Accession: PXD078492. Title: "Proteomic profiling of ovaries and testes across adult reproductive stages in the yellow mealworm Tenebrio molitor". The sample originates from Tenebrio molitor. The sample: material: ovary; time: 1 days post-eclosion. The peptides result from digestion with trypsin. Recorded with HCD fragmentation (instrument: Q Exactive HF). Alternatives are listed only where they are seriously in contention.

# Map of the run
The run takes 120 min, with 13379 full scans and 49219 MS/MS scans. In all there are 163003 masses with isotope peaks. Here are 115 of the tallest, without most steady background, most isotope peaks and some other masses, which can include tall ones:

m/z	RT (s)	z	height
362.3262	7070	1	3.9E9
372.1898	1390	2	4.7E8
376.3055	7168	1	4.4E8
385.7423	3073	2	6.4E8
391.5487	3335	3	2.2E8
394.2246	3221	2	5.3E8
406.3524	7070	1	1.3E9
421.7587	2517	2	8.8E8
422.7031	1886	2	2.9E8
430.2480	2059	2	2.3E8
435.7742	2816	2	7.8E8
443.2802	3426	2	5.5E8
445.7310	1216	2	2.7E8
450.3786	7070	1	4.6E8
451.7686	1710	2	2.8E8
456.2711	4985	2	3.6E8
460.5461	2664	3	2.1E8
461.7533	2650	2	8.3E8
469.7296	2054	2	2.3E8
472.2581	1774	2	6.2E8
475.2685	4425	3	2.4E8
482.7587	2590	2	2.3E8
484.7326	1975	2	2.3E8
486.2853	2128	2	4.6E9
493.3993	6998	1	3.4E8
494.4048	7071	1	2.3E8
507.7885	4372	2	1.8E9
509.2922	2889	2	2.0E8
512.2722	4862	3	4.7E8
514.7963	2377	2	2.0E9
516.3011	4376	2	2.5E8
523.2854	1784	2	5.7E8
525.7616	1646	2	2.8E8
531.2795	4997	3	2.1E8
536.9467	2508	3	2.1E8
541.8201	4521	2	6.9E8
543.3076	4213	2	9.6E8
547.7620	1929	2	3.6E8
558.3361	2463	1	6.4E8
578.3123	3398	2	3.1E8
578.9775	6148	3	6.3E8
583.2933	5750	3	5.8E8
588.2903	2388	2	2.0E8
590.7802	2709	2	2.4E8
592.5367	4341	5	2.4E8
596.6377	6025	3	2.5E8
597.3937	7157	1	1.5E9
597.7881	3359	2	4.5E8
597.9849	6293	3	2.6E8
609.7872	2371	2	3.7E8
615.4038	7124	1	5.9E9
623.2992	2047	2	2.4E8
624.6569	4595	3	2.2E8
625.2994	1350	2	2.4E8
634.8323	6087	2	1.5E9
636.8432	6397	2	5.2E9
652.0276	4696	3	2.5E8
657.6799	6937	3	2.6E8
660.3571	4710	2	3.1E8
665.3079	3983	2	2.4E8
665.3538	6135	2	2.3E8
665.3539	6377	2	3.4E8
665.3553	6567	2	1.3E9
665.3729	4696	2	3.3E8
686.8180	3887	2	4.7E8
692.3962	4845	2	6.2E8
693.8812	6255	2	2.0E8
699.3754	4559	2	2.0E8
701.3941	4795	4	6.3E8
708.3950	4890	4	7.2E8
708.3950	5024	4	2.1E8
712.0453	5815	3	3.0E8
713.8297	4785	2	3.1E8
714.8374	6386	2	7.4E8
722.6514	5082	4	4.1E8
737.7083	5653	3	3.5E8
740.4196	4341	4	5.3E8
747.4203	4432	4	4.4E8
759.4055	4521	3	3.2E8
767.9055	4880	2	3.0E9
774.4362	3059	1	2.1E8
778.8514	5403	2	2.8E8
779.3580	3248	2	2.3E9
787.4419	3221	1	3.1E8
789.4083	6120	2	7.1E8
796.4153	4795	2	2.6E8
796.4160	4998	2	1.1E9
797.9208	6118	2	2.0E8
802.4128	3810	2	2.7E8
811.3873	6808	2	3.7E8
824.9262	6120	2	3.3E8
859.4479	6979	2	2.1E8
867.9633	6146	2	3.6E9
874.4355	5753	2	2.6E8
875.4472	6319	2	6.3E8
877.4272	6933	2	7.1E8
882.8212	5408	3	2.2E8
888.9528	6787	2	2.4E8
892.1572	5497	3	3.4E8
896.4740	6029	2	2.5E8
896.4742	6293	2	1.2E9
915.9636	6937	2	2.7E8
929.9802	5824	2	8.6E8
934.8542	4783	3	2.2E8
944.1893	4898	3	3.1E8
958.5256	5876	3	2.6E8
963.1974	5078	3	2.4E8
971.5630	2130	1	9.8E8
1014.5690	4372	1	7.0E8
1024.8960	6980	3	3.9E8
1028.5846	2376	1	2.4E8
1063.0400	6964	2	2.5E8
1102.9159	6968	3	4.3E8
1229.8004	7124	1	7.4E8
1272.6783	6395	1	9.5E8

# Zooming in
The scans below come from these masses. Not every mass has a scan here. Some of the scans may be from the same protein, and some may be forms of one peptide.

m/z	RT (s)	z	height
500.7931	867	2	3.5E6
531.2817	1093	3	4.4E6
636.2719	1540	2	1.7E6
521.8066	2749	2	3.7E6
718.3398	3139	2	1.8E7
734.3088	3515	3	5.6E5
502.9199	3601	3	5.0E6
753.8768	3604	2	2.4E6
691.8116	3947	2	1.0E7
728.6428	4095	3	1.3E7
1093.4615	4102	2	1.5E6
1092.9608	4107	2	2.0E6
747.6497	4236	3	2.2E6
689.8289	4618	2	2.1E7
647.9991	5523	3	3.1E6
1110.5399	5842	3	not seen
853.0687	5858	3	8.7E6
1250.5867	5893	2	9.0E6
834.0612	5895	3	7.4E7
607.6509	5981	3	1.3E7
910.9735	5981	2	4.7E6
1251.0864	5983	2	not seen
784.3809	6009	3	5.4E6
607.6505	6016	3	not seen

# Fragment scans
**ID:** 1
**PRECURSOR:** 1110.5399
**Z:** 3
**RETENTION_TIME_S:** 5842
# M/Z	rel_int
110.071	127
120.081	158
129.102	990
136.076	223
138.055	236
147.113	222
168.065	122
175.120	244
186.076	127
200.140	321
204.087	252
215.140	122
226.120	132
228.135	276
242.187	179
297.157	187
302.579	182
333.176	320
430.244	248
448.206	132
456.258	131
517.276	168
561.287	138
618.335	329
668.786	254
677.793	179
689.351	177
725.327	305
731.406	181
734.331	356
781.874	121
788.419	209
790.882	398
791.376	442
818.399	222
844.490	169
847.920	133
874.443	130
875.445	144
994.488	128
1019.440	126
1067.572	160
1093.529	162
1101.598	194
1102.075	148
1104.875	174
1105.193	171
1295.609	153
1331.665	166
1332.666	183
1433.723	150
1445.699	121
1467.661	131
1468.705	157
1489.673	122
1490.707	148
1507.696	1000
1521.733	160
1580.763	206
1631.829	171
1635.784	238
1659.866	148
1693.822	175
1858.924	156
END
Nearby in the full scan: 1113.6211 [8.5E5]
Ion assignments: 110.071 = immonium H, 129.102 = y1-H2O, 136.076 = immonium Y, 147.113 = y1, 333.176 = y3, 448.206 = y4, 561.287 = y5, 668.786 = b11-H2O^2+, 677.793 = b11^2+, 689.351 = y6, 725.327 = b12-H2O^2+, 734.331 = b12^2+, 781.874 = b13-H2O^2+, 788.419 = y7, 790.882 = b13^2+, 791.376 = b13^2+ isotope, 818.399 = y14^2+, 1019.440 = b8, 1295.609 = y11, 1467.661 = b12, 1489.673 = y13-H2O, 1507.696 = y13, 1580.763 = b13, 1635.784 = y14, 1693.822 = b14
Best hit: C[+57.0215]KDDVYTHAYTLIIKPDNTYEVQIDGEK via the M+1 peak
Confidence: high
Source protein: Vesicle-fusing ATPase (GEV33_010984, A0A8J6HBT9)

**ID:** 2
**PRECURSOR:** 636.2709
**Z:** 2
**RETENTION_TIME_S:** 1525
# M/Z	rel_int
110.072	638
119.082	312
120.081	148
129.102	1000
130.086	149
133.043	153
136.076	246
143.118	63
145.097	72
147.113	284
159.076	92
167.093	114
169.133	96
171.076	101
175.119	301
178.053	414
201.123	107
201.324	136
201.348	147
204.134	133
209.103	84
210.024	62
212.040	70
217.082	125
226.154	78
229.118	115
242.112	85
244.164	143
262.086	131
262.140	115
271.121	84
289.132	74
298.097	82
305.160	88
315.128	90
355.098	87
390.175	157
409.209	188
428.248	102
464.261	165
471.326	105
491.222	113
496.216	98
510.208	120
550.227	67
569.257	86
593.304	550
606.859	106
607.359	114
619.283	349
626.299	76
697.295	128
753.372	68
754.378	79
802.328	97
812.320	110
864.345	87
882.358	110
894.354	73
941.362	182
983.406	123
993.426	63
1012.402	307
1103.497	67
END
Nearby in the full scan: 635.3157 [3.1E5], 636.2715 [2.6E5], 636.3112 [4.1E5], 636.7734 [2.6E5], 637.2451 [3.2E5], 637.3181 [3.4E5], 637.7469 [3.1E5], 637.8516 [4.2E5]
Ion assignments: 110.072 = immonium H, 133.043 = a1, 136.076 = immonium Y, 271.121 = b2-H2O, 289.132 = b2, 390.175 = y3, 491.222 = y4, 510.208 = b8^2+, 864.345 = b7-H2O, 882.358 = b7, 983.406 = y8
Best hit: C[+57.0215]KDDVYTHAY
Confidence: low
Source protein: Vesicle-fusing ATPase (GEV33_010984, A0A8J6HBT9), if the peptide is right

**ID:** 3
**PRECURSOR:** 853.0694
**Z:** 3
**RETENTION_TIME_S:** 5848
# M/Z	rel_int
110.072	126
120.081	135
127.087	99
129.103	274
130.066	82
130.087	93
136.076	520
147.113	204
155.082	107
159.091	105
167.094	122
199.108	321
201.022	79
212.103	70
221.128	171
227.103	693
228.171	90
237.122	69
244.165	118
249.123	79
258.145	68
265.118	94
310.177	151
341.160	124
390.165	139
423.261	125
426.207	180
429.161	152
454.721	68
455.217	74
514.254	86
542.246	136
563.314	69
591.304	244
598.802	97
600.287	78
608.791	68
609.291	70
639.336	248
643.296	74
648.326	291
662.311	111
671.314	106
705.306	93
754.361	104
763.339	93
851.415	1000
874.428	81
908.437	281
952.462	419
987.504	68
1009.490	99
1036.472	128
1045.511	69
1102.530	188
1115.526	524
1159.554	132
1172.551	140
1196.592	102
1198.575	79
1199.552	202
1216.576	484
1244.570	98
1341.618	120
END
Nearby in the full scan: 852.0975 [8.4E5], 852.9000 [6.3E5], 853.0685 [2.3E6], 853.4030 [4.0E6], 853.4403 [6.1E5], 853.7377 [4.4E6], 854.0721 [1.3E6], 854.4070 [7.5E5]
Ion assignments: 110.072 = immonium H, 127.087 = a2, 129.103 = y1-H2O, 130.087 = y1-NH3, 136.076 = immonium Y, 147.113 = y1, 155.082 = b2, 159.091 = immonium W, 199.108 = int TP, 212.103 = int NP, 227.103 = int PE, 237.122 = int YT-CO, 265.118 = int YT, 310.177 = y2, 341.160 = b3, 390.165 = int PEY, 423.261 = y3, 426.207 = y7^2+, 429.161 = int PDSE, 455.217 = int PEID, 542.246 = int PDSEL, 591.304 = int PWIH[+57.0215], 608.791 = b10^2+, 609.291 = b10^2+ isotope, 639.336 = y5, 648.326 = b5, 662.311 = y11-H2O^2+, 671.314 = y11^2+, 705.306 = int PDSELY, 754.361 = y6, 851.415 = y7, 874.428 = b7, 952.462 = y8, 987.504 = b8, 1102.530 = b9, 1115.526 = y9, 1198.575 = b10-H2O, 1199.552 = b10-NH3, 1216.576 = b10, 1244.570 = y10, 1341.618 = y11
Best hit: GPWIH[+57.0215]PEIDNPEYTPDSELYK
Confidence: low
Not ruled out: GPWIHPE[+57.0215]IDNPEYTPDSELYK (very low)
The fragments leave the site open.
Source protein: Vesicle-fusing ATPase (GEV33_010984, A0A8J6HBT9), if the peptide is right

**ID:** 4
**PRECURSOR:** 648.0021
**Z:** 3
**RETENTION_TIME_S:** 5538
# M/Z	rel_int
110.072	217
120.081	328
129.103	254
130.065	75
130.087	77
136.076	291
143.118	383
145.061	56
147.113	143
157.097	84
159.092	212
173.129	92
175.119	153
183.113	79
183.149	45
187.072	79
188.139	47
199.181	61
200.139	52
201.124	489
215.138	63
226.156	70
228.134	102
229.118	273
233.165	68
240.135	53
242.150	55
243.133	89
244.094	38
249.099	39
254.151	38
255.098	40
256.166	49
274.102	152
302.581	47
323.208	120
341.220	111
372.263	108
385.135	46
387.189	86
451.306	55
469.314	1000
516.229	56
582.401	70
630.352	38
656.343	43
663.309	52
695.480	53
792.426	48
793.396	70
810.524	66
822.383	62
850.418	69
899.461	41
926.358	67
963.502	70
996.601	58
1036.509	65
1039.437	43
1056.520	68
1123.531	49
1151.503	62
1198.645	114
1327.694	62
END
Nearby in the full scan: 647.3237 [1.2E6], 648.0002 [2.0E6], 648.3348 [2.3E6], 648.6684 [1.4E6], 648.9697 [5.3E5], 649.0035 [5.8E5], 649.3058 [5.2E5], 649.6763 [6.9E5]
Ion assignments: 129.103 = y1-H2O, 130.087 = y1-NH3, 147.113 = y1, 159.092 = immonium W, 201.124 = a2, 229.118 = b2, 274.102 = int ESG, 323.208 = int PPK, 372.263 = y3, 387.189 = int SGEL, 451.306 = y4-H2O, 469.314 = y4, 582.401 = y5, 695.480 = y6, 810.524 = y7, 996.601 = y8, 1198.645 = y10, 1327.694 = y11
Best hit: VESGELESDWDLLPPKK
Confidence: high
Source protein: Vesicle-fusing ATPase (GEV33_010984, A0A8J6HBT9)

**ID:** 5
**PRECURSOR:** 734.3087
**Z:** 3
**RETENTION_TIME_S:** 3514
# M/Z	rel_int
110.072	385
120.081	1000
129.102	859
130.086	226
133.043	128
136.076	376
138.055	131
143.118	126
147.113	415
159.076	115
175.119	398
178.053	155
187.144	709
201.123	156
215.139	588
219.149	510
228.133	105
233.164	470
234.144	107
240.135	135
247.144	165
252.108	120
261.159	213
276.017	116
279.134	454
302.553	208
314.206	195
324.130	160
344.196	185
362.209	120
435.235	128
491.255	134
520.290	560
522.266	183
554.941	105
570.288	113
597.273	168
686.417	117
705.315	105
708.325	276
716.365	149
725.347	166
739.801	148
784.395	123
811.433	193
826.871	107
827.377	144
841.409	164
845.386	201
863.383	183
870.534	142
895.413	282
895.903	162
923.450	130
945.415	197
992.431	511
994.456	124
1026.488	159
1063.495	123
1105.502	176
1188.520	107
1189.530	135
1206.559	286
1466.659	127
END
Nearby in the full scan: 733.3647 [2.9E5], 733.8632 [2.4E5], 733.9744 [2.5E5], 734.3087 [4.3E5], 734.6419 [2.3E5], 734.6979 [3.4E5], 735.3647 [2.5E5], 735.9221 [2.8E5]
Ion assignments: 110.072 = immonium H, 120.081 = immonium F, 133.043 = immonium C(cam), 136.076 = immonium Y, 175.119 = y1, 219.149 = a2, 247.144 = b2, 324.130 = int HGE, 435.235 = y3, 522.266 = y4, 708.325 = y6, 739.801 = y12^2+, 827.377 = y7-H2O, 845.386 = y7, 992.431 = y8
Best hit: VFDC[+57.0215]SLNQEDM[+15.9949]HGESPYR via the M+1 peak
Confidence: high
Source protein: Vesicle-fusing ATPase (GEV33_010984, A0A8J6HBT9)

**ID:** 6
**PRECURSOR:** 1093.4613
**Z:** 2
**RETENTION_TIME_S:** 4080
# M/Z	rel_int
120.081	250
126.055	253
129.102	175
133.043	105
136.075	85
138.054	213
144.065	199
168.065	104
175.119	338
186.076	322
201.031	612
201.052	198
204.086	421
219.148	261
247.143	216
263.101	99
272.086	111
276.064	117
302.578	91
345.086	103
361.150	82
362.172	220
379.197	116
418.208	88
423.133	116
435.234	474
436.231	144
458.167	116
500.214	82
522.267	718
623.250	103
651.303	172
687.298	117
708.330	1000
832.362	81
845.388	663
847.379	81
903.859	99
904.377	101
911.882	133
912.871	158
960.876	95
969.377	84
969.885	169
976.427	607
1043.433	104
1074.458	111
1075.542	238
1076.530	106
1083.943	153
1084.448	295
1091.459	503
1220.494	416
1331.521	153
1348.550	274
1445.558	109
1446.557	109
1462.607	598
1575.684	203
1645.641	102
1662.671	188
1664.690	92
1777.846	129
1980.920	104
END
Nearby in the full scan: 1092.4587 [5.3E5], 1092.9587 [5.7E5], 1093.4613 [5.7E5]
Ion assignments: 120.081 = immonium F, 133.043 = immonium C(cam), 136.075 = immonium Y, 175.119 = y1, 219.148 = a2, 247.143 = b2, 263.101 = int FD, 276.064 = int DC[+57.0215], 362.172 = b3, 418.208 = y3-NH3, 423.133 = int FDC[+57.0215], 435.234 = y3, 522.267 = y4, 651.303 = y5, 708.330 = y6, 845.388 = y7, 911.882 = y15^2+, 960.876 = y16-NH3^2+, 969.377 = y16^2+, 969.885 = y16^2+ isotope, 976.427 = y8, 1083.943 = p-NH3^2+, 1084.448 = p-NH3^2+ isotope, 1091.459 = y9, 1220.494 = y10, 1331.521 = y11-NH3, 1348.550 = y11, 1445.558 = y12-NH3, 1446.557 = y12-NH3 isotope, 1462.607 = y12, 1575.684 = y13, 1645.641 = b14-NH3, 1662.671 = b14
Best hit: VFDC[+57.0215]SLNQEDMHGESPYR via the M+2 peak
Confidence: very high
Source protein: Vesicle-fusing ATPase (GEV33_010984, A0A8J6HBT9)

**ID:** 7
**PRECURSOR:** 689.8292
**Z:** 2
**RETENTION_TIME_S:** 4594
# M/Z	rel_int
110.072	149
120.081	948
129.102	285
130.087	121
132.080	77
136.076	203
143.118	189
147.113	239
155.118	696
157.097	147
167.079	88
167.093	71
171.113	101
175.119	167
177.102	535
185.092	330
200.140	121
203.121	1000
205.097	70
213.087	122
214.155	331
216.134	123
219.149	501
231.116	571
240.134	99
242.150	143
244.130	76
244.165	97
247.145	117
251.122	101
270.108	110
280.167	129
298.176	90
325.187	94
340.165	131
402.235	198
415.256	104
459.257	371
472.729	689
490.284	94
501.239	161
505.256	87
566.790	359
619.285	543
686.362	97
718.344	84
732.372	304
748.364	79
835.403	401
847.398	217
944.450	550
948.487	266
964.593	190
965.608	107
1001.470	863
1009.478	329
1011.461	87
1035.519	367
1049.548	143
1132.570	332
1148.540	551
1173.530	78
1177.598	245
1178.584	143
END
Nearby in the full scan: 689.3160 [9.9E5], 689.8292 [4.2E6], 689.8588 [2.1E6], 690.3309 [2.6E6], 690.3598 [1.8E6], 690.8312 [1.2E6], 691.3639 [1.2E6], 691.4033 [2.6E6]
Ion assignments: 120.081 = immonium F, 129.102 = y1-H2O, 130.087 = y1-NH3, 147.113 = y1, 177.102 = int FG-CO, 185.092 = int PD-CO, 203.121 = a2, 205.097 = int FG, 213.087 = int PD, 231.116 = b2, 270.108 = int GPD, 402.235 = y4, 459.257 = y5, 472.729 = y9^2+, 501.239 = y10^2+, 619.285 = y6, 732.372 = y7, 847.398 = y8, 944.450 = y9, 1001.470 = y10, 1148.540 = y11
Best hit: VMFGPDIC[+57.0215]GPGTK
Confidence: very high
Source protein: Vesicle-fusing ATPase (GEV33_010984, A0A8J6HBT9)
Probably mixed in: FVPSISEETLEK, charge 2, m/z 689.86; its peaks: 247.145 = b2, 490.284 = y4, 835.403 = y7, 948.487 = y8, 1035.519 = y9, 1132.570 = y10

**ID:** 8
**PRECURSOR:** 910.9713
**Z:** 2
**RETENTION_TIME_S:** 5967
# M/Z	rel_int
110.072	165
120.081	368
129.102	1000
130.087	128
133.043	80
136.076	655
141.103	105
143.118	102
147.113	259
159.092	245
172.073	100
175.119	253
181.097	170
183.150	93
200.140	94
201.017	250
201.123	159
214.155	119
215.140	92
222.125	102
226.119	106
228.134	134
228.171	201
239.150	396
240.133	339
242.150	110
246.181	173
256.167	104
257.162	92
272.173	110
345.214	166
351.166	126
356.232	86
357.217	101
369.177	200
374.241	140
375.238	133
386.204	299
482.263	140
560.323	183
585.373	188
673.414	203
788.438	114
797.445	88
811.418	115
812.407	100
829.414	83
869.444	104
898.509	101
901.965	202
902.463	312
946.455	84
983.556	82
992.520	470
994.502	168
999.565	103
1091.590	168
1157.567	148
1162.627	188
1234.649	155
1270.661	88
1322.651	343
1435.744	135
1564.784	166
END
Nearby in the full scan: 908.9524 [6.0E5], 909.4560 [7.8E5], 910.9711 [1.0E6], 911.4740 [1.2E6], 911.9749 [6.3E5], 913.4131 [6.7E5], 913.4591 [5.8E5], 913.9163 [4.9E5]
Ion assignments: 120.081 = immonium F, 129.102 = y1-H2O, 130.087 = y1-NH3, 133.043 = immonium C(cam), 147.113 = y1, 159.092 = immonium W, 200.140 = int QV-CO, 228.134 = int QV, 228.171 = y2-H2O, 239.150 = b2-H2O, 240.133 = b2-NH3, 246.181 = y2, 257.162 = b2, 356.232 = y3-H2O, 357.217 = y3-NH3, 369.177 = b3-NH3, 374.241 = y3, 386.204 = b3, 482.263 = b4-NH3, 560.323 = y4, 788.438 = y6, 811.418 = b7-H2O, 812.407 = b7-NH3, 829.414 = b7, 901.965 = p-H2O^2+, 902.463 = p-NH3^2+, 992.520 = y8, 1091.590 = y9, 1162.627 = y10, 1322.651 = y11, 1435.744 = y12, 1564.784 = y13
Best hit: QKEIC[+57.0215]AVGFDLWQVK
Confidence: very high
Source protein: Vesicle-fusing ATPase (GEV33_010984, A0A8J6HBT9)

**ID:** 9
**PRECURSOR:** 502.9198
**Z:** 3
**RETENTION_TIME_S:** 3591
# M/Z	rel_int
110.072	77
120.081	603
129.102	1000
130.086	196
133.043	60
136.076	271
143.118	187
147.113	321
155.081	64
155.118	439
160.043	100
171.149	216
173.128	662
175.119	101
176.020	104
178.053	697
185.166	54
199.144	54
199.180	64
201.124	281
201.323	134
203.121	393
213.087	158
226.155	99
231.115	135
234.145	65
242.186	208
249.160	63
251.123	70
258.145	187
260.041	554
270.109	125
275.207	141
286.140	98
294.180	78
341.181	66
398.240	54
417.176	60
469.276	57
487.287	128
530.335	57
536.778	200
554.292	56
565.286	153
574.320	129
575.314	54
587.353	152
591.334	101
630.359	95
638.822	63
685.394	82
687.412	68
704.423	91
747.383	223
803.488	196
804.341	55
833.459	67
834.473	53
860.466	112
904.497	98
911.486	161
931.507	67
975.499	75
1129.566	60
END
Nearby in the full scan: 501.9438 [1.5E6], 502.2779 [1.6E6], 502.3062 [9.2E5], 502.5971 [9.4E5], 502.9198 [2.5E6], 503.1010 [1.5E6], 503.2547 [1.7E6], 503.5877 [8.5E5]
Against scan 7, the neutral mass is about 128.09 Da heavier. Recurring here: scan 7's b2 and y1. Moved by the same mass: that scan's y4 to 530.335 (y5 here), y5 to 587.353 (y6 here), y6 to 747.383 (y7 here), y7 to 860.466 (y8 here), y8 to 975.499 (y9 here).
Ion assignments: 120.081 = immonium F, 129.102 = y1-H2O, 130.086 = y1-NH3, 133.043 = immonium C(cam), 147.113 = y1, 203.121 = a2, 231.115 = b2, 270.109 = int GPD, 275.207 = y2, 294.180 = y6^2+, 417.176 = int FGPD, 530.335 = y5, 536.778 = y10^2+, 565.286 = y11^2+, 587.353 = y6, 638.822 = y12^2+, 747.383 = y7, 860.466 = y8, 975.499 = y9, 1129.566 = y11
Best hit: VMFGPDIC[+57.0215]GPGTKK
Confidence: very high
Source protein: Vesicle-fusing ATPase (GEV33_010984, A0A8J6HBT9)

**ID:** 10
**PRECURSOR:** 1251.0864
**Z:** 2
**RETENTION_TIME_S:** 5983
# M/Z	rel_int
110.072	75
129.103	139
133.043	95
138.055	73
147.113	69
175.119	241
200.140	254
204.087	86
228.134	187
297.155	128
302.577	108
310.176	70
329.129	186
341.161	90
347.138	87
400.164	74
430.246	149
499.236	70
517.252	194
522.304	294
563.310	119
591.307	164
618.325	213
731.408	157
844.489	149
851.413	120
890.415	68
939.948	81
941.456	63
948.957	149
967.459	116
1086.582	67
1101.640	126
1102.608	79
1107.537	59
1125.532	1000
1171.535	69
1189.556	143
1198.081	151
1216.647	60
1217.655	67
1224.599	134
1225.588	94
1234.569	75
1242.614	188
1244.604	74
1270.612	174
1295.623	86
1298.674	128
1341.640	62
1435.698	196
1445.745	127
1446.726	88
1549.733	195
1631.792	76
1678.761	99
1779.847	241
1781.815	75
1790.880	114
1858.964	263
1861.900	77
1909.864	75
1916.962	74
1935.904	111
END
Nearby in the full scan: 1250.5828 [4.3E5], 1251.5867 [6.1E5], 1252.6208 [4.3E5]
Ion assignments: 110.072 = immonium H, 129.103 = y1-H2O, 147.113 = y1, 310.176 = y2, 341.161 = b3, 563.310 = a5, 591.307 = b5, 851.413 = y7, 1909.864 = y16
Best hit: GPWIHPEIDNPEYTPDSELYK via the M+1 peak
Confidence: high
Source protein: Vesicle-fusing ATPase (GEV33_010984, A0A8J6HBT9)

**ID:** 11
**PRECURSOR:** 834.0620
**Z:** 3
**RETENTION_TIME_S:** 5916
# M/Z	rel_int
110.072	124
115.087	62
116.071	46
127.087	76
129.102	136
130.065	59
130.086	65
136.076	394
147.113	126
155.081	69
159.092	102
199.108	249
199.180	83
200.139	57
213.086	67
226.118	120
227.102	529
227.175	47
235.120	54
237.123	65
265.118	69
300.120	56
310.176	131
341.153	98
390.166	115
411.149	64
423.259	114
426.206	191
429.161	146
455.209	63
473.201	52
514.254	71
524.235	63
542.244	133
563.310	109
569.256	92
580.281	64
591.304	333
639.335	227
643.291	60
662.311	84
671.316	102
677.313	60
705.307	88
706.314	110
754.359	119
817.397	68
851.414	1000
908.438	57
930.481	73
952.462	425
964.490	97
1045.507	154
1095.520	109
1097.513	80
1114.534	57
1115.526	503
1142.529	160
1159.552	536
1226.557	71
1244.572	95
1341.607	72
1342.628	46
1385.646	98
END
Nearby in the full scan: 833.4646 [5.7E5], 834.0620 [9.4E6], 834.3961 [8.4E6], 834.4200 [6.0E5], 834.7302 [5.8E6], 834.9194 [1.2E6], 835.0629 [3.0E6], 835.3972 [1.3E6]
Ion assignments: 110.072 = immonium H, 127.087 = a2, 129.102 = y1-H2O, 130.086 = y1-NH3, 136.076 = immonium Y, 147.113 = y1, 155.081 = b2, 159.092 = immonium W, 199.108 = int TP, 213.086 = int PD, 227.102 = int PE, 235.120 = int HP, 237.123 = int YT-CO, 265.118 = int YT, 300.120 = int PDS, 310.176 = y2, 390.166 = int PEY, 423.259 = y3, 426.206 = y7^2+, 429.161 = int PDSE, 514.254 = b9-H2O^2+, 542.244 = int PDSEL, 563.310 = a5, 569.256 = int PEIDN, 580.281 = b10^2+, 591.304 = b5, 639.335 = y5, 662.311 = y11-H2O^2+, 671.316 = y11^2+, 705.307 = int PDSELY, 754.359 = y6, 817.397 = b7, 851.414 = y7, 930.481 = b8, 952.462 = y8, 1045.507 = b9, 1097.513 = y9-H2O, 1115.526 = y9, 1142.529 = b10-NH3, 1159.552 = b10, 1226.557 = y10-H2O, 1244.572 = y10, 1341.607 = y11, 1385.646 = b12
Best hit: GPWIHPEIDNPEYTPDSELYK
Confidence: very high
Source protein: Vesicle-fusing ATPase (GEV33_010984, A0A8J6HBT9)

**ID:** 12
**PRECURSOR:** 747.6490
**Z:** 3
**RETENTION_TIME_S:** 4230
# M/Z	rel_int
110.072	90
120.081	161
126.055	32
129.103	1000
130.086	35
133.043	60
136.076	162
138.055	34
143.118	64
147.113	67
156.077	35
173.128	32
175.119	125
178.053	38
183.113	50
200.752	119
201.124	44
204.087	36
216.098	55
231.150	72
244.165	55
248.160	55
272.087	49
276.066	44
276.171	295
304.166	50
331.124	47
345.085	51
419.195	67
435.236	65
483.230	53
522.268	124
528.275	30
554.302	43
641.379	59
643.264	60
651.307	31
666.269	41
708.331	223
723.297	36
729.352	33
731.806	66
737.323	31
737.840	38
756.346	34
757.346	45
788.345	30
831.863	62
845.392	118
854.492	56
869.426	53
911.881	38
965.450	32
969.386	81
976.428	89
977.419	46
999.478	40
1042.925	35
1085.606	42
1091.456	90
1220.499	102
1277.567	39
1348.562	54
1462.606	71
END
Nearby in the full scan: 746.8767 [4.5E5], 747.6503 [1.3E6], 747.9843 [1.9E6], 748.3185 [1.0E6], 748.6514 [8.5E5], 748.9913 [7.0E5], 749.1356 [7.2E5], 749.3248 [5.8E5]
Ion assignments: 110.072 = immonium H, 120.081 = immonium F, 129.103 = a1, 133.043 = immonium C(cam), 136.076 = immonium Y, 173.128 = int SL-CO, 175.119 = y1, 183.113 = int SL-H2O, 201.124 = int SL, 276.066 = int DC[+57.0215], 276.171 = a2, 304.166 = b2, 419.195 = b3, 435.236 = y3, 522.268 = y4, 651.307 = y5, 666.269 = y11-NH3^2+, 708.331 = y6, 723.297 = y12-NH3^2+, 731.806 = y12^2+, 788.345 = y13^2+, 831.863 = y14^2+, 845.392 = y7, 911.881 = y15^2+, 969.386 = y16^2+, 976.428 = y8, 1042.925 = y17^2+, 1091.456 = y9, 1220.499 = y10, 1348.562 = y11, 1462.606 = y12
Best hit: [+57.0215]-VFDC[+57.0215]SLNQEDMHGESPYR
Confidence: high
Source protein: Vesicle-fusing ATPase (GEV33_010984, A0A8J6HBT9)

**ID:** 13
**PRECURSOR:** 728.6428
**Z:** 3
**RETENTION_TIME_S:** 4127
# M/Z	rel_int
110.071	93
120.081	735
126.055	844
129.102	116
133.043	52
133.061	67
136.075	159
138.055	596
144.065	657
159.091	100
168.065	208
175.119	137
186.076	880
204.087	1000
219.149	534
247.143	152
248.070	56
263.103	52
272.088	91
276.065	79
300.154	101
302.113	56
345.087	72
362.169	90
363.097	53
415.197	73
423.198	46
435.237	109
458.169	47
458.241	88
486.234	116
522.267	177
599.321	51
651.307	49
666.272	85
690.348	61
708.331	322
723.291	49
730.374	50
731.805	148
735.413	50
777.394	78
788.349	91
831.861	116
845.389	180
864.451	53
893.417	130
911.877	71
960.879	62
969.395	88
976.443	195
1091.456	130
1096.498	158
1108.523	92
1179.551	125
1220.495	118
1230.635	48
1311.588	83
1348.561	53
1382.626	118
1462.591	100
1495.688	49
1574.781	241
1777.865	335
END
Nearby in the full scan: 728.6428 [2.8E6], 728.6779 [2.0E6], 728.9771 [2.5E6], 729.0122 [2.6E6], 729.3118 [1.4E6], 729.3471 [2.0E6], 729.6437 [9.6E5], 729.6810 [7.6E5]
Against scan 12, the neutral mass is about 57.02 Da lighter. The peaks in common include scan 12's y10, y11, y12, y12^2+, y13^2+, y14^2+, y15^2+ and y16^2+. Moved by the same mass: that scan's b2 to 247.143, b3 to 362.169.
Ion assignments: 110.071 = immonium H, 120.081 = immonium F, 133.043 = immonium C(cam), 136.075 = immonium Y, 175.119 = y1, 219.149 = a2, 247.143 = b2, 345.087 = int DC[+57.0215]S-H2O, 362.169 = b3, 363.097 = int DC[+57.0215]S, 423.198 = y7^2+, 435.237 = y3, 522.267 = y4, 651.307 = y5, 666.272 = y11-NH3^2+, 708.331 = y6, 723.291 = y12-NH3^2+, 731.805 = y12^2+, 788.349 = y13^2+, 831.861 = y14^2+, 845.389 = y7, 911.877 = y15^2+, 960.879 = y16-NH3^2+, 969.395 = y16^2+, 976.443 = y8, 1091.456 = y9, 1220.495 = y10, 1348.561 = y11, 1462.591 = y12
Best hit: VFDC[+57.0215]SLNQEDMHGESPYR
Confidence: very high
Source protein: Vesicle-fusing ATPase (GEV33_010984, A0A8J6HBT9)

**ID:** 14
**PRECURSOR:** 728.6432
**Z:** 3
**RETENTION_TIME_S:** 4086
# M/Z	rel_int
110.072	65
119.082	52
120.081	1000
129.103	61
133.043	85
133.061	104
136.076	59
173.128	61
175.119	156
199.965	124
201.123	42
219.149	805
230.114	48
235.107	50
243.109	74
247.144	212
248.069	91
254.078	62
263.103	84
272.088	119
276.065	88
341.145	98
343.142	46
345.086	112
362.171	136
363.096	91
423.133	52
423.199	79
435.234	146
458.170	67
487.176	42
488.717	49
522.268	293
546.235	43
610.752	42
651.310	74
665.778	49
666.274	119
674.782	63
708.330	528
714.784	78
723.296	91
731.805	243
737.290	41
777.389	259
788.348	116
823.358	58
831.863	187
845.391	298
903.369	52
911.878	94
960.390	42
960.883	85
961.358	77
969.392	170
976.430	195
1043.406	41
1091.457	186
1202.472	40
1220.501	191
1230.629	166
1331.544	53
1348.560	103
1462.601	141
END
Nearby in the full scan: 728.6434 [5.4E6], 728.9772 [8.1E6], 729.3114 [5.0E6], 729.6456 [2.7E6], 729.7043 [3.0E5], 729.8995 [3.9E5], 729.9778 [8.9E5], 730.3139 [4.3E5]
Same precursor as scan 13. Recurring here: that scan's y10, y11, y12, y12^2+, y13^2+, y14^2+, y15^2+ and y16^2+.
Ion assignments: 110.072 = immonium H, 120.081 = immonium F, 133.043 = immonium C(cam), 136.076 = immonium Y, 173.128 = int SL-CO, 175.119 = y1, 201.123 = int SL, 219.149 = a2, 235.107 = int FD-CO, 243.109 = int NQ, 247.144 = b2, 248.069 = int C[+57.0215]S, 263.103 = int FD, 276.065 = int DC[+57.0215], 345.086 = int DC[+57.0215]S-H2O, 362.171 = b3, 363.096 = int DC[+57.0215]S, 423.133 = int FDC[+57.0215], 423.199 = y7^2+, 435.234 = y3, 487.176 = int NQED, 488.717 = y8^2+, 522.268 = y4, 546.235 = y9^2+, 610.752 = y10^2+, 651.310 = y5, 665.778 = y11-H2O^2+, 666.274 = y11-NH3^2+, 674.782 = y11^2+, 708.330 = y6, 723.296 = y12-NH3^2+, 731.805 = y12^2+, 788.348 = y13^2+, 831.863 = y14^2+, 845.391 = y7, 903.369 = y15-NH3^2+, 911.878 = y15^2+, 960.390 = y16-H2O^2+, 960.883 = y16-NH3^2+, 969.392 = y16^2+, 976.430 = y8, 1091.457 = y9, 1220.501 = y10, 1331.544 = y11-NH3, 1348.560 = y11, 1462.601 = y12
Best hit: VFDC[+57.0215]SLNQEDMHGESPYR
Confidence: very high
Source protein: Vesicle-fusing ATPase (GEV33_010984, A0A8J6HBT9)

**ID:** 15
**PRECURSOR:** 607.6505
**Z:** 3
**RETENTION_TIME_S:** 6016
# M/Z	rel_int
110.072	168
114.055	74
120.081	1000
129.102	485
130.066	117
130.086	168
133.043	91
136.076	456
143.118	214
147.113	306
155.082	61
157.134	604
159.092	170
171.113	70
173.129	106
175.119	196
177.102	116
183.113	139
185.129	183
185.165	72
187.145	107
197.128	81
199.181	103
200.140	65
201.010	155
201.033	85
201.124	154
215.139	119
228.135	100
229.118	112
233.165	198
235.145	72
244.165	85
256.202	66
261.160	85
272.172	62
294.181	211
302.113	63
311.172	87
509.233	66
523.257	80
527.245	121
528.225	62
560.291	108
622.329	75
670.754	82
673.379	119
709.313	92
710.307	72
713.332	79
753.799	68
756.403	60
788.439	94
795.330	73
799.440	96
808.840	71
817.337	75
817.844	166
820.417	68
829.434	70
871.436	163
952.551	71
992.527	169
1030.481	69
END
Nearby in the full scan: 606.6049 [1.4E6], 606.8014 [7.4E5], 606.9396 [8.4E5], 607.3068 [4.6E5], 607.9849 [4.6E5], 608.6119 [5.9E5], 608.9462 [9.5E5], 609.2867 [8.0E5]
The same neutral mass as scan 8, in a different charge state. Shared peaks include that scan's y1, y6 and y8.
Ion assignments: 120.081 = b2-H2O^2+, 129.102 = y1-H2O, 130.086 = y1-NH3, 133.043 = immonium C(cam), 147.113 = y1, 159.092 = immonium W, 228.135 = int AVG, 713.332 = b6-NH3, 788.439 = y6, 829.434 = b7, 992.527 = y8
Best hit: QKEIC[+57.0215]AVGFDLWQVK
Confidence: low
Source protein: Vesicle-fusing ATPase (GEV33_010984, A0A8J6HBT9), if the peptide is right

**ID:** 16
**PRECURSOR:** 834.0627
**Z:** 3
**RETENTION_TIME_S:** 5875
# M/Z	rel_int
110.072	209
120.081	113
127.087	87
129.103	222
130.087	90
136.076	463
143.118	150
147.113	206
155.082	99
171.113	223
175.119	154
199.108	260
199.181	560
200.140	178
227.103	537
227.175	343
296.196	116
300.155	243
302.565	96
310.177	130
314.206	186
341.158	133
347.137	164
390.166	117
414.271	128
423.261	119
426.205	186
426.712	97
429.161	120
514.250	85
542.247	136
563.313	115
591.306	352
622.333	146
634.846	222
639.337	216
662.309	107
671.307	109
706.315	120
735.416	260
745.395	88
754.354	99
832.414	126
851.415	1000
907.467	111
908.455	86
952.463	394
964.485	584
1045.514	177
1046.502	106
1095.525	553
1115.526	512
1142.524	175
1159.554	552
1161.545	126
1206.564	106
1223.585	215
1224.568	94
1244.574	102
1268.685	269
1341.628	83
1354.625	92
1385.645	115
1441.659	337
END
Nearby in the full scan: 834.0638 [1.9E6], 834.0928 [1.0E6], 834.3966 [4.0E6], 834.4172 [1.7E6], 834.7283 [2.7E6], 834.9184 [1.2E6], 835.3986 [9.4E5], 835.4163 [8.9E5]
The same precursor as scan 11. Recurring here: scan 11's y6, y7, y7^2+, y8, y9, y10, y11 and y11^2+.
Ion assignments: 110.072 = immonium H, 127.087 = a2, 129.103 = y1-H2O, 130.087 = y1-NH3, 136.076 = immonium Y, 147.113 = y1, 155.082 = b2, 171.113 = int TP-CO, 199.108 = int TP, 227.103 = int PE, 310.177 = y2, 341.158 = b3, 390.166 = int PEY, 423.261 = y3, 426.205 = y7^2+, 429.161 = int PDSE, 514.250 = b9-H2O^2+, 542.247 = int PDSEL, 563.313 = a5, 591.306 = b5, 639.337 = y5, 662.309 = y11-H2O^2+, 671.307 = y11^2+, 754.354 = y6, 851.415 = y7, 952.463 = y8, 1045.514 = b9, 1115.526 = y9, 1142.524 = b10-NH3, 1159.554 = b10, 1244.574 = y10, 1341.628 = y11, 1385.645 = b12
Best hit: GPWIHPEIDNPEYTPDSELYK
Confidence: very high
Source protein: Vesicle-fusing ATPase (GEV33_010984, A0A8J6HBT9)
Probably mixed in: IISMQMGGDLGQVYR, charge 2, m/z 834.42; its peaks: 175.119 = y1, 227.175 = b2, 314.206 = b3, 622.333 = y5, 735.416 = y6, 907.467 = y8, 964.485 = y9, 1046.502 = b10, 1095.525 = y10, 1223.585 = y11, 1354.625 = y12, 1441.659 = y13

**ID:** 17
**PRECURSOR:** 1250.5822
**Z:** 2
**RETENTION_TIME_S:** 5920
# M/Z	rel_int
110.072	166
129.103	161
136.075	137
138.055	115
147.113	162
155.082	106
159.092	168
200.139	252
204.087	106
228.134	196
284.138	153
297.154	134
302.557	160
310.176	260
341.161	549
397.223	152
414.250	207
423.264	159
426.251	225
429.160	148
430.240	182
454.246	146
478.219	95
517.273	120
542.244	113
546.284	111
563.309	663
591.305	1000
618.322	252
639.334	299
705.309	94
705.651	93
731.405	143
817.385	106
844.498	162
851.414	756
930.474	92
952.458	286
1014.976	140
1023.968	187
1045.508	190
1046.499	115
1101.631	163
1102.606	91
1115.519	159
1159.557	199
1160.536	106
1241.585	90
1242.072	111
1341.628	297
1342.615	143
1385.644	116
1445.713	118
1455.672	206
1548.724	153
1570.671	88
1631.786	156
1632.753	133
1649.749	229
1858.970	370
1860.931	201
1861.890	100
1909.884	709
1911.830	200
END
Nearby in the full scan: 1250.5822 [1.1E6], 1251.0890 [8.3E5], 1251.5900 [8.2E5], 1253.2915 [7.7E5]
Same neutral mass as scan 11, at another charge and at about the same time. Recurring here: that scan's y1, y2, y3, y5, y7, y8, y9 and y11.
Ion assignments: 110.072 = immonium H, 129.103 = y1-H2O, 136.075 = immonium Y, 147.113 = y1, 155.082 = b2, 159.092 = immonium W, 284.138 = int PW, 310.176 = y2, 341.161 = b3, 397.223 = int PWI, 423.264 = y3, 426.251 = a4, 429.160 = int PDSE, 454.246 = b4, 542.244 = int PDSEL, 563.309 = a5, 591.305 = b5, 639.334 = y5, 705.309 = int PDSELY, 817.385 = b7, 851.414 = y7, 930.474 = b8, 952.458 = y8, 1014.976 = y17-H2O^2+, 1023.968 = y17^2+, 1045.508 = b9, 1115.519 = y9, 1159.557 = b10, 1241.585 = p-H2O^2+, 1242.072 = p-NH3^2+, 1341.628 = y11, 1385.644 = b12, 1455.672 = y12, 1548.724 = b13, 1570.671 = y13, 1632.753 = b14-NH3, 1649.749 = b14, 1909.884 = y16
Best hit: GPWIHPEIDNPEYTPDSELYK
Confidence: very high
Source protein: Vesicle-fusing ATPase (GEV33_010984, A0A8J6HBT9)

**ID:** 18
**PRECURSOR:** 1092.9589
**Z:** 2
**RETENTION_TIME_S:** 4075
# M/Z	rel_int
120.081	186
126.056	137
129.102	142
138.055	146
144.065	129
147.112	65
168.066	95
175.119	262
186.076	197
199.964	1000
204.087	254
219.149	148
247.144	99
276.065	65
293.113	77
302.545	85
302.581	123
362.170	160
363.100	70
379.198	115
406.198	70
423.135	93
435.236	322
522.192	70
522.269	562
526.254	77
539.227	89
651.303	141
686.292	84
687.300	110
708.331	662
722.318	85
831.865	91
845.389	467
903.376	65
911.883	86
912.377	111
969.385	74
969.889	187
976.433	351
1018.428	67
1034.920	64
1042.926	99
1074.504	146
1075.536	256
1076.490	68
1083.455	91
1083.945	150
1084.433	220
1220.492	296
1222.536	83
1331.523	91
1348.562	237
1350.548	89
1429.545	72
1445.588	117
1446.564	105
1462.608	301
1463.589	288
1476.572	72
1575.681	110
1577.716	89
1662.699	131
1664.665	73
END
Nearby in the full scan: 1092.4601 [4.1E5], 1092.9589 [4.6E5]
Ion assignments: 120.081 = immonium F, 175.119 = y1, 219.149 = a2, 247.144 = b2, 276.065 = int DC[+57.0215], 362.170 = b3, 363.100 = int DC[+57.0215]S, 423.135 = int FDC[+57.0215], 435.236 = y3, 522.192 = b4, 522.269 = y4, 651.303 = y5, 708.331 = y6, 722.318 = b6, 831.865 = y14^2+, 845.389 = y7, 903.376 = y15-NH3^2+, 911.883 = y15^2+, 912.377 = y15^2+ isotope, 969.385 = y16^2+, 969.889 = y16^2+ isotope, 976.433 = y8, 1042.926 = y17^2+, 1083.455 = p-H2O^2+, 1083.945 = p-NH3^2+, 1220.492 = y10, 1331.523 = y11-NH3, 1348.562 = y11, 1445.588 = y12-NH3, 1462.608 = y12, 1476.572 = b12, 1575.681 = y13, 1662.699 = y14
Best hit: VFDC[+57.0215]SLNQEDMHGESPYR via the M+1 peak
Confidence: very high
Source protein: Vesicle-fusing ATPase (GEV33_010984, A0A8J6HBT9)

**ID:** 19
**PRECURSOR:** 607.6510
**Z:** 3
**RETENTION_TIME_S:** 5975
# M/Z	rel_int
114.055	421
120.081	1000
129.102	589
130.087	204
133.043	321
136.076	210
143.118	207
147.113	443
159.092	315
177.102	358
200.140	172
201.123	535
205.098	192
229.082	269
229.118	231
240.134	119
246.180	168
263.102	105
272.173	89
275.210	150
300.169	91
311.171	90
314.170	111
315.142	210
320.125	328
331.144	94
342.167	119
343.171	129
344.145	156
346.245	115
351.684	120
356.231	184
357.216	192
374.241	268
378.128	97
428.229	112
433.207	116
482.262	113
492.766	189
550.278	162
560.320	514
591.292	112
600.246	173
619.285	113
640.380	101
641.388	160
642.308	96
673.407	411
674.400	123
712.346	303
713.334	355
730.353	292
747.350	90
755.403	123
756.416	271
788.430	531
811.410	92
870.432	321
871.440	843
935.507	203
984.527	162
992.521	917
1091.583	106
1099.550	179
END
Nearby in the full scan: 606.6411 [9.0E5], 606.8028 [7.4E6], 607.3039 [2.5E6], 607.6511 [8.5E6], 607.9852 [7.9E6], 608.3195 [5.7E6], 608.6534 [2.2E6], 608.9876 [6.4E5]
The same neutral mass as scan 8, in a different charge state and at about the same time. Recurring here: that scan's y1, y2, y3, y4, y6, y8 and y9.
Ion assignments: 120.081 = b2-H2O^2+, 129.102 = y1-H2O, 130.087 = y1-NH3, 133.043 = immonium C(cam), 147.113 = y1, 159.092 = immonium W, 177.102 = int GF-CO, 201.123 = int DL-CO, 205.098 = int GF, 229.118 = int DL, 240.134 = b2-NH3, 246.180 = y2, 263.102 = int FD, 272.173 = int LW-CO, 300.169 = int LW, 320.125 = int GFD, 331.144 = int C[+57.0215]AV, 356.231 = y3-H2O, 357.216 = y3-NH3, 374.241 = y3, 428.229 = int LWQ, 433.207 = int GFDL, 482.262 = b4-NH3, 560.320 = y4, 673.407 = y5, 712.346 = b6-H2O, 713.334 = b6-NH3, 730.353 = b6, 788.430 = y6, 811.410 = b7-H2O, 935.507 = y7, 992.521 = y8, 1091.583 = y9
Best hit: QKEIC[+57.0215]AVGFDLWQVK
Confidence: very high
Source protein: Vesicle-fusing ATPase (GEV33_010984, A0A8J6HBT9)

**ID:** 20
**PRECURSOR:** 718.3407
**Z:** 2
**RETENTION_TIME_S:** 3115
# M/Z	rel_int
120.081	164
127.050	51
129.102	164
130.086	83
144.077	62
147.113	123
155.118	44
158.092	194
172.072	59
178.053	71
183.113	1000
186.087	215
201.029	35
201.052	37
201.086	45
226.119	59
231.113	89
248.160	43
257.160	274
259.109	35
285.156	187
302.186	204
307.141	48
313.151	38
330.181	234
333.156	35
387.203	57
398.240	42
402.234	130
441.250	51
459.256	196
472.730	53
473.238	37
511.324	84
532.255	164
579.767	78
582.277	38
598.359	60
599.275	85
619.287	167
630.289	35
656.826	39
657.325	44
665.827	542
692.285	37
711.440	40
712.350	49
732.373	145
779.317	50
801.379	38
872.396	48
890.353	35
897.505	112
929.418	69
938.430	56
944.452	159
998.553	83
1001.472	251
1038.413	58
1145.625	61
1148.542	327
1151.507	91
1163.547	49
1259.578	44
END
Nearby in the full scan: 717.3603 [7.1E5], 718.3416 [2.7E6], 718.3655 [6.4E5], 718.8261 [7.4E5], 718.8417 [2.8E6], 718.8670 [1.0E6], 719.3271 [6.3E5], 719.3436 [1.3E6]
Against scan 7, this peptide measures about 57.02 Da heavier. The peaks in common include scan 7's y4, y5, y6, y7, y9, y9^2+, y10 and y11.
Ion assignments: 120.081 = immonium F, 129.102 = a1, 130.086 = y1-NH3, 147.113 = y1, 248.160 = y2, 313.151 = int GPGT, 402.234 = y4, 441.250 = y5-H2O, 459.256 = y5, 472.730 = y9^2+, 619.287 = y6, 732.373 = y7, 944.452 = y9, 1001.472 = y10, 1148.542 = y11
Best hit: [+57.0215]-VMFGPDIC[+57.0215]GPGTK
Confidence: moderate
Source protein: Vesicle-fusing ATPase (GEV33_010984, A0A8J6HBT9), if the peptide is right

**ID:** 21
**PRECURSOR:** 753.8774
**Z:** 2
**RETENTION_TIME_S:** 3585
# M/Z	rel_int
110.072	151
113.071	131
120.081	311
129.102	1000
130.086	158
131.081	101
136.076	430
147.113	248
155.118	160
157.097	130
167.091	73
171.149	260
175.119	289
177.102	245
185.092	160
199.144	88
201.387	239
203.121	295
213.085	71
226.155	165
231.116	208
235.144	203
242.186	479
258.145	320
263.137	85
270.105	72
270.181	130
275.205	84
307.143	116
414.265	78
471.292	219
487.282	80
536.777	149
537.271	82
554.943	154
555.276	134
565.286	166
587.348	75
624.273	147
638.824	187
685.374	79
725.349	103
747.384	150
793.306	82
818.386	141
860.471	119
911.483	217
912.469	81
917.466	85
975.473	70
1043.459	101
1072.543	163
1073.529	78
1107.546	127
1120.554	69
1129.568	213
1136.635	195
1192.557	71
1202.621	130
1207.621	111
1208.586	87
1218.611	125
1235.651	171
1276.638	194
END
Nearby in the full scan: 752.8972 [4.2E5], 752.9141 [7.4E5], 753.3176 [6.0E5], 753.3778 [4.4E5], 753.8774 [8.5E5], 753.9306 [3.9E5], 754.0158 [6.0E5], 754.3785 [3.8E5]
The same neutral mass as scan 9, at another charge and at about the same time. Shared peaks include scan 9's y2, y6, y7, y8, y10^2+, y11, y11^2+ and y12^2+.
Ion assignments: 120.081 = immonium F, 129.102 = y1-H2O, 130.086 = y1-NH3, 147.113 = y1, 203.121 = a2, 231.116 = b2, 275.205 = y2, 536.777 = y10^2+, 565.286 = y11^2+, 587.348 = y6, 638.824 = y12^2+, 747.384 = y7, 860.471 = y8, 1072.543 = y10, 1129.568 = y11, 1276.638 = y12
Best hit: VMFGPDIC[+57.0215]GPGTKK
Confidence: very high
Source protein: Vesicle-fusing ATPase (GEV33_010984, A0A8J6HBT9)

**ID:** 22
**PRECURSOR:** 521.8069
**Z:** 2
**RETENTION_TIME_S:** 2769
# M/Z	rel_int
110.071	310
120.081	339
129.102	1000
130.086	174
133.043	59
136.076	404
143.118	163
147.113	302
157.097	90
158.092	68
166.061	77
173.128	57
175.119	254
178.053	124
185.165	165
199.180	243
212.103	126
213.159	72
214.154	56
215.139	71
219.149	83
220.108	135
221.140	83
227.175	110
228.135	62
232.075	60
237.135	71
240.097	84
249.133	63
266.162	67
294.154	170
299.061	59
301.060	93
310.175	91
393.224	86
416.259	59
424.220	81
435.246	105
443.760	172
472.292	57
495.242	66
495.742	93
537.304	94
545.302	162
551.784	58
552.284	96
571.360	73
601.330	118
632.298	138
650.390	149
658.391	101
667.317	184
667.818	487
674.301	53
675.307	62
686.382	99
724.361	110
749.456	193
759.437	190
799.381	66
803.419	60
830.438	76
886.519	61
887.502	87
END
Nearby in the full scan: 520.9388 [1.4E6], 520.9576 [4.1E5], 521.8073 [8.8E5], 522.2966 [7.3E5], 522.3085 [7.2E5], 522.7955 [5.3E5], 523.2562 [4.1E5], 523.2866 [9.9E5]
Ion assignments: 110.071 = immonium H, 129.102 = a1, 130.086 = y1-NH3, 136.076 = immonium Y, 147.113 = y1, 157.097 = b1, 185.165 = int VI-CO, 199.180 = int IL-CO, 213.159 = int VI, 227.175 = int IL, 228.135 = int LN, 237.135 = int HV, 266.162 = a2, 294.154 = b2, 310.175 = y2, 393.224 = b3, 424.220 = y3, 435.246 = y7-NH3^2+, 443.760 = y7^2+, 537.304 = y4, 650.390 = y5, 749.456 = y6, 886.519 = y7
Best hit: [+57.0215]-VHVILNYK
Confidence: high
Source protein: Vesicle-fusing ATPase (GEV33_010984, A0A8J6HBT9)

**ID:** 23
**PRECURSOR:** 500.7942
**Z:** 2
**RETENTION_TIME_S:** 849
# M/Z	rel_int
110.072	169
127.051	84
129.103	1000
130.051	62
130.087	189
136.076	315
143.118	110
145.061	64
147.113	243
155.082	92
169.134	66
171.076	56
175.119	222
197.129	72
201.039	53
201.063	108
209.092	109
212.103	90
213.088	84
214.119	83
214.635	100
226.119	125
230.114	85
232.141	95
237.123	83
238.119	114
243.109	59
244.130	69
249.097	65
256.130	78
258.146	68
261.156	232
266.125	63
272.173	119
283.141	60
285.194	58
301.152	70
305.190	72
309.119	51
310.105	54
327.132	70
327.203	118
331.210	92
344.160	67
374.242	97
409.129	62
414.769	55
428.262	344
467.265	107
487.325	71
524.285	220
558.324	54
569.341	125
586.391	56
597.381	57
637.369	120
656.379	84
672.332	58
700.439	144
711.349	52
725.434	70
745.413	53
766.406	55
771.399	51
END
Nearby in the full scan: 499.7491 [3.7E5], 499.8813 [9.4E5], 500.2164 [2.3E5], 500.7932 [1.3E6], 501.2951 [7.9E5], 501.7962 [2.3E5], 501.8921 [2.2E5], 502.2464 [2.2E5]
Ion assignments: 129.103 = y1-H2O, 130.087 = y1-NH3, 145.061 = a1, 147.113 = y1, 244.130 = y2-NH3, 261.156 = y2, 283.141 = b2-H2O, 301.152 = b2, 374.242 = y3, 414.769 = y7^2+, 487.325 = y4, 586.391 = y5, 700.439 = y6
Best hit: [+57.0215]-DKNVLINK
Confidence: high
Not ruled out: D[+57.0215]KNVLINK (very low)
The fragments leave the site open.
Source protein: Vesicle-fusing ATPase (GEV33_010984, A0A8J6HBT9)

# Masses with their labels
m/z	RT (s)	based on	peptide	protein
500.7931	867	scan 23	[+57.0215]-DKNVLINK (site uncertain)	Vesicle-fusing ATPase (A0A8J6HBT9)
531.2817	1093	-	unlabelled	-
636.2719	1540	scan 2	C[+57.0215]KDDVYTHAY (uncertain)	Vesicle-fusing ATPase (A0A8J6HBT9), if the peptide is right
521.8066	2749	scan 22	[+57.0215]-VHVILNYK	Vesicle-fusing ATPase (A0A8J6HBT9)
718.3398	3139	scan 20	[+57.0215]-VMFGPDIC[+57.0215]GPGTK (uncertain)	Vesicle-fusing ATPase (A0A8J6HBT9), if the peptide is right
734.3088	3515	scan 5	VFDC[+57.0215]SLNQEDM[+15.9949]HGESPYR via the M+1 peak	Vesicle-fusing ATPase (A0A8J6HBT9)
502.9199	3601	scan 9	VMFGPDIC[+57.0215]GPGTKK	Vesicle-fusing ATPase (A0A8J6HBT9)
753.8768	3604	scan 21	VMFGPDIC[+57.0215]GPGTKK	Vesicle-fusing ATPase (A0A8J6HBT9)
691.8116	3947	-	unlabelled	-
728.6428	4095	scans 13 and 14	VFDC[+57.0215]SLNQEDMHGESPYR	Vesicle-fusing ATPase (A0A8J6HBT9)
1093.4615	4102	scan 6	VFDC[+57.0215]SLNQEDMHGESPYR via the M+2 peak	Vesicle-fusing ATPase (A0A8J6HBT9)
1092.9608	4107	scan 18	VFDC[+57.0215]SLNQEDMHGESPYR via the M+1 peak	Vesicle-fusing ATPase (A0A8J6HBT9)
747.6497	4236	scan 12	[+57.0215]-VFDC[+57.0215]SLNQEDMHGESPYR	Vesicle-fusing ATPase (A0A8J6HBT9)
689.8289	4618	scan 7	VMFGPDIC[+57.0215]GPGTK	Vesicle-fusing ATPase (A0A8J6HBT9)
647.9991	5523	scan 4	VESGELESDWDLLPPKK	Vesicle-fusing ATPase (A0A8J6HBT9)
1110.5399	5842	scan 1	C[+57.0215]KDDVYTHAYTLIIKPDNTYEVQIDGEK via the M+1 peak	Vesicle-fusing ATPase (A0A8J6HBT9)
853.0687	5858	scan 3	GPWIH[+57.0215]PEIDNPEYTPDSELYK (only a guess)	Vesicle-fusing ATPase (A0A8J6HBT9), if the peptide is right
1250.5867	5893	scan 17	GPWIHPEIDNPEYTPDSELYK	Vesicle-fusing ATPase (A0A8J6HBT9)
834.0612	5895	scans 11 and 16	GPWIHPEIDNPEYTPDSELYK	Vesicle-fusing ATPase (A0A8J6HBT9)
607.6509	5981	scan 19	QKEIC[+57.0215]AVGFDLWQVK	Vesicle-fusing ATPase (A0A8J6HBT9)
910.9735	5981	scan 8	QKEIC[+57.0215]AVGFDLWQVK	Vesicle-fusing ATPase (A0A8J6HBT9)
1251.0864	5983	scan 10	GPWIHPEIDNPEYTPDSELYK via the M+1 peak	Vesicle-fusing ATPase (A0A8J6HBT9)
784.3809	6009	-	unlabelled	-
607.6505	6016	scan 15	QKEIC[+57.0215]AVGFDLWQVK (uncertain)	Vesicle-fusing ATPase (A0A8J6HBT9), if the peptide is right

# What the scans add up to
- Scans 1, 4, 5, 6, 7, 8, 9, 10, 11, 12, 13, 14, 16, 17, 18, 19, 21, 22 and 23: 9 peptides of Vesicle-fusing ATPase (GEV33_010984, A0A8J6HBT9). These scans cover residues 112-159, 163-207 and 287-322 of its 942 residues. Scans 2, 3, 15 and 20 may belong here too.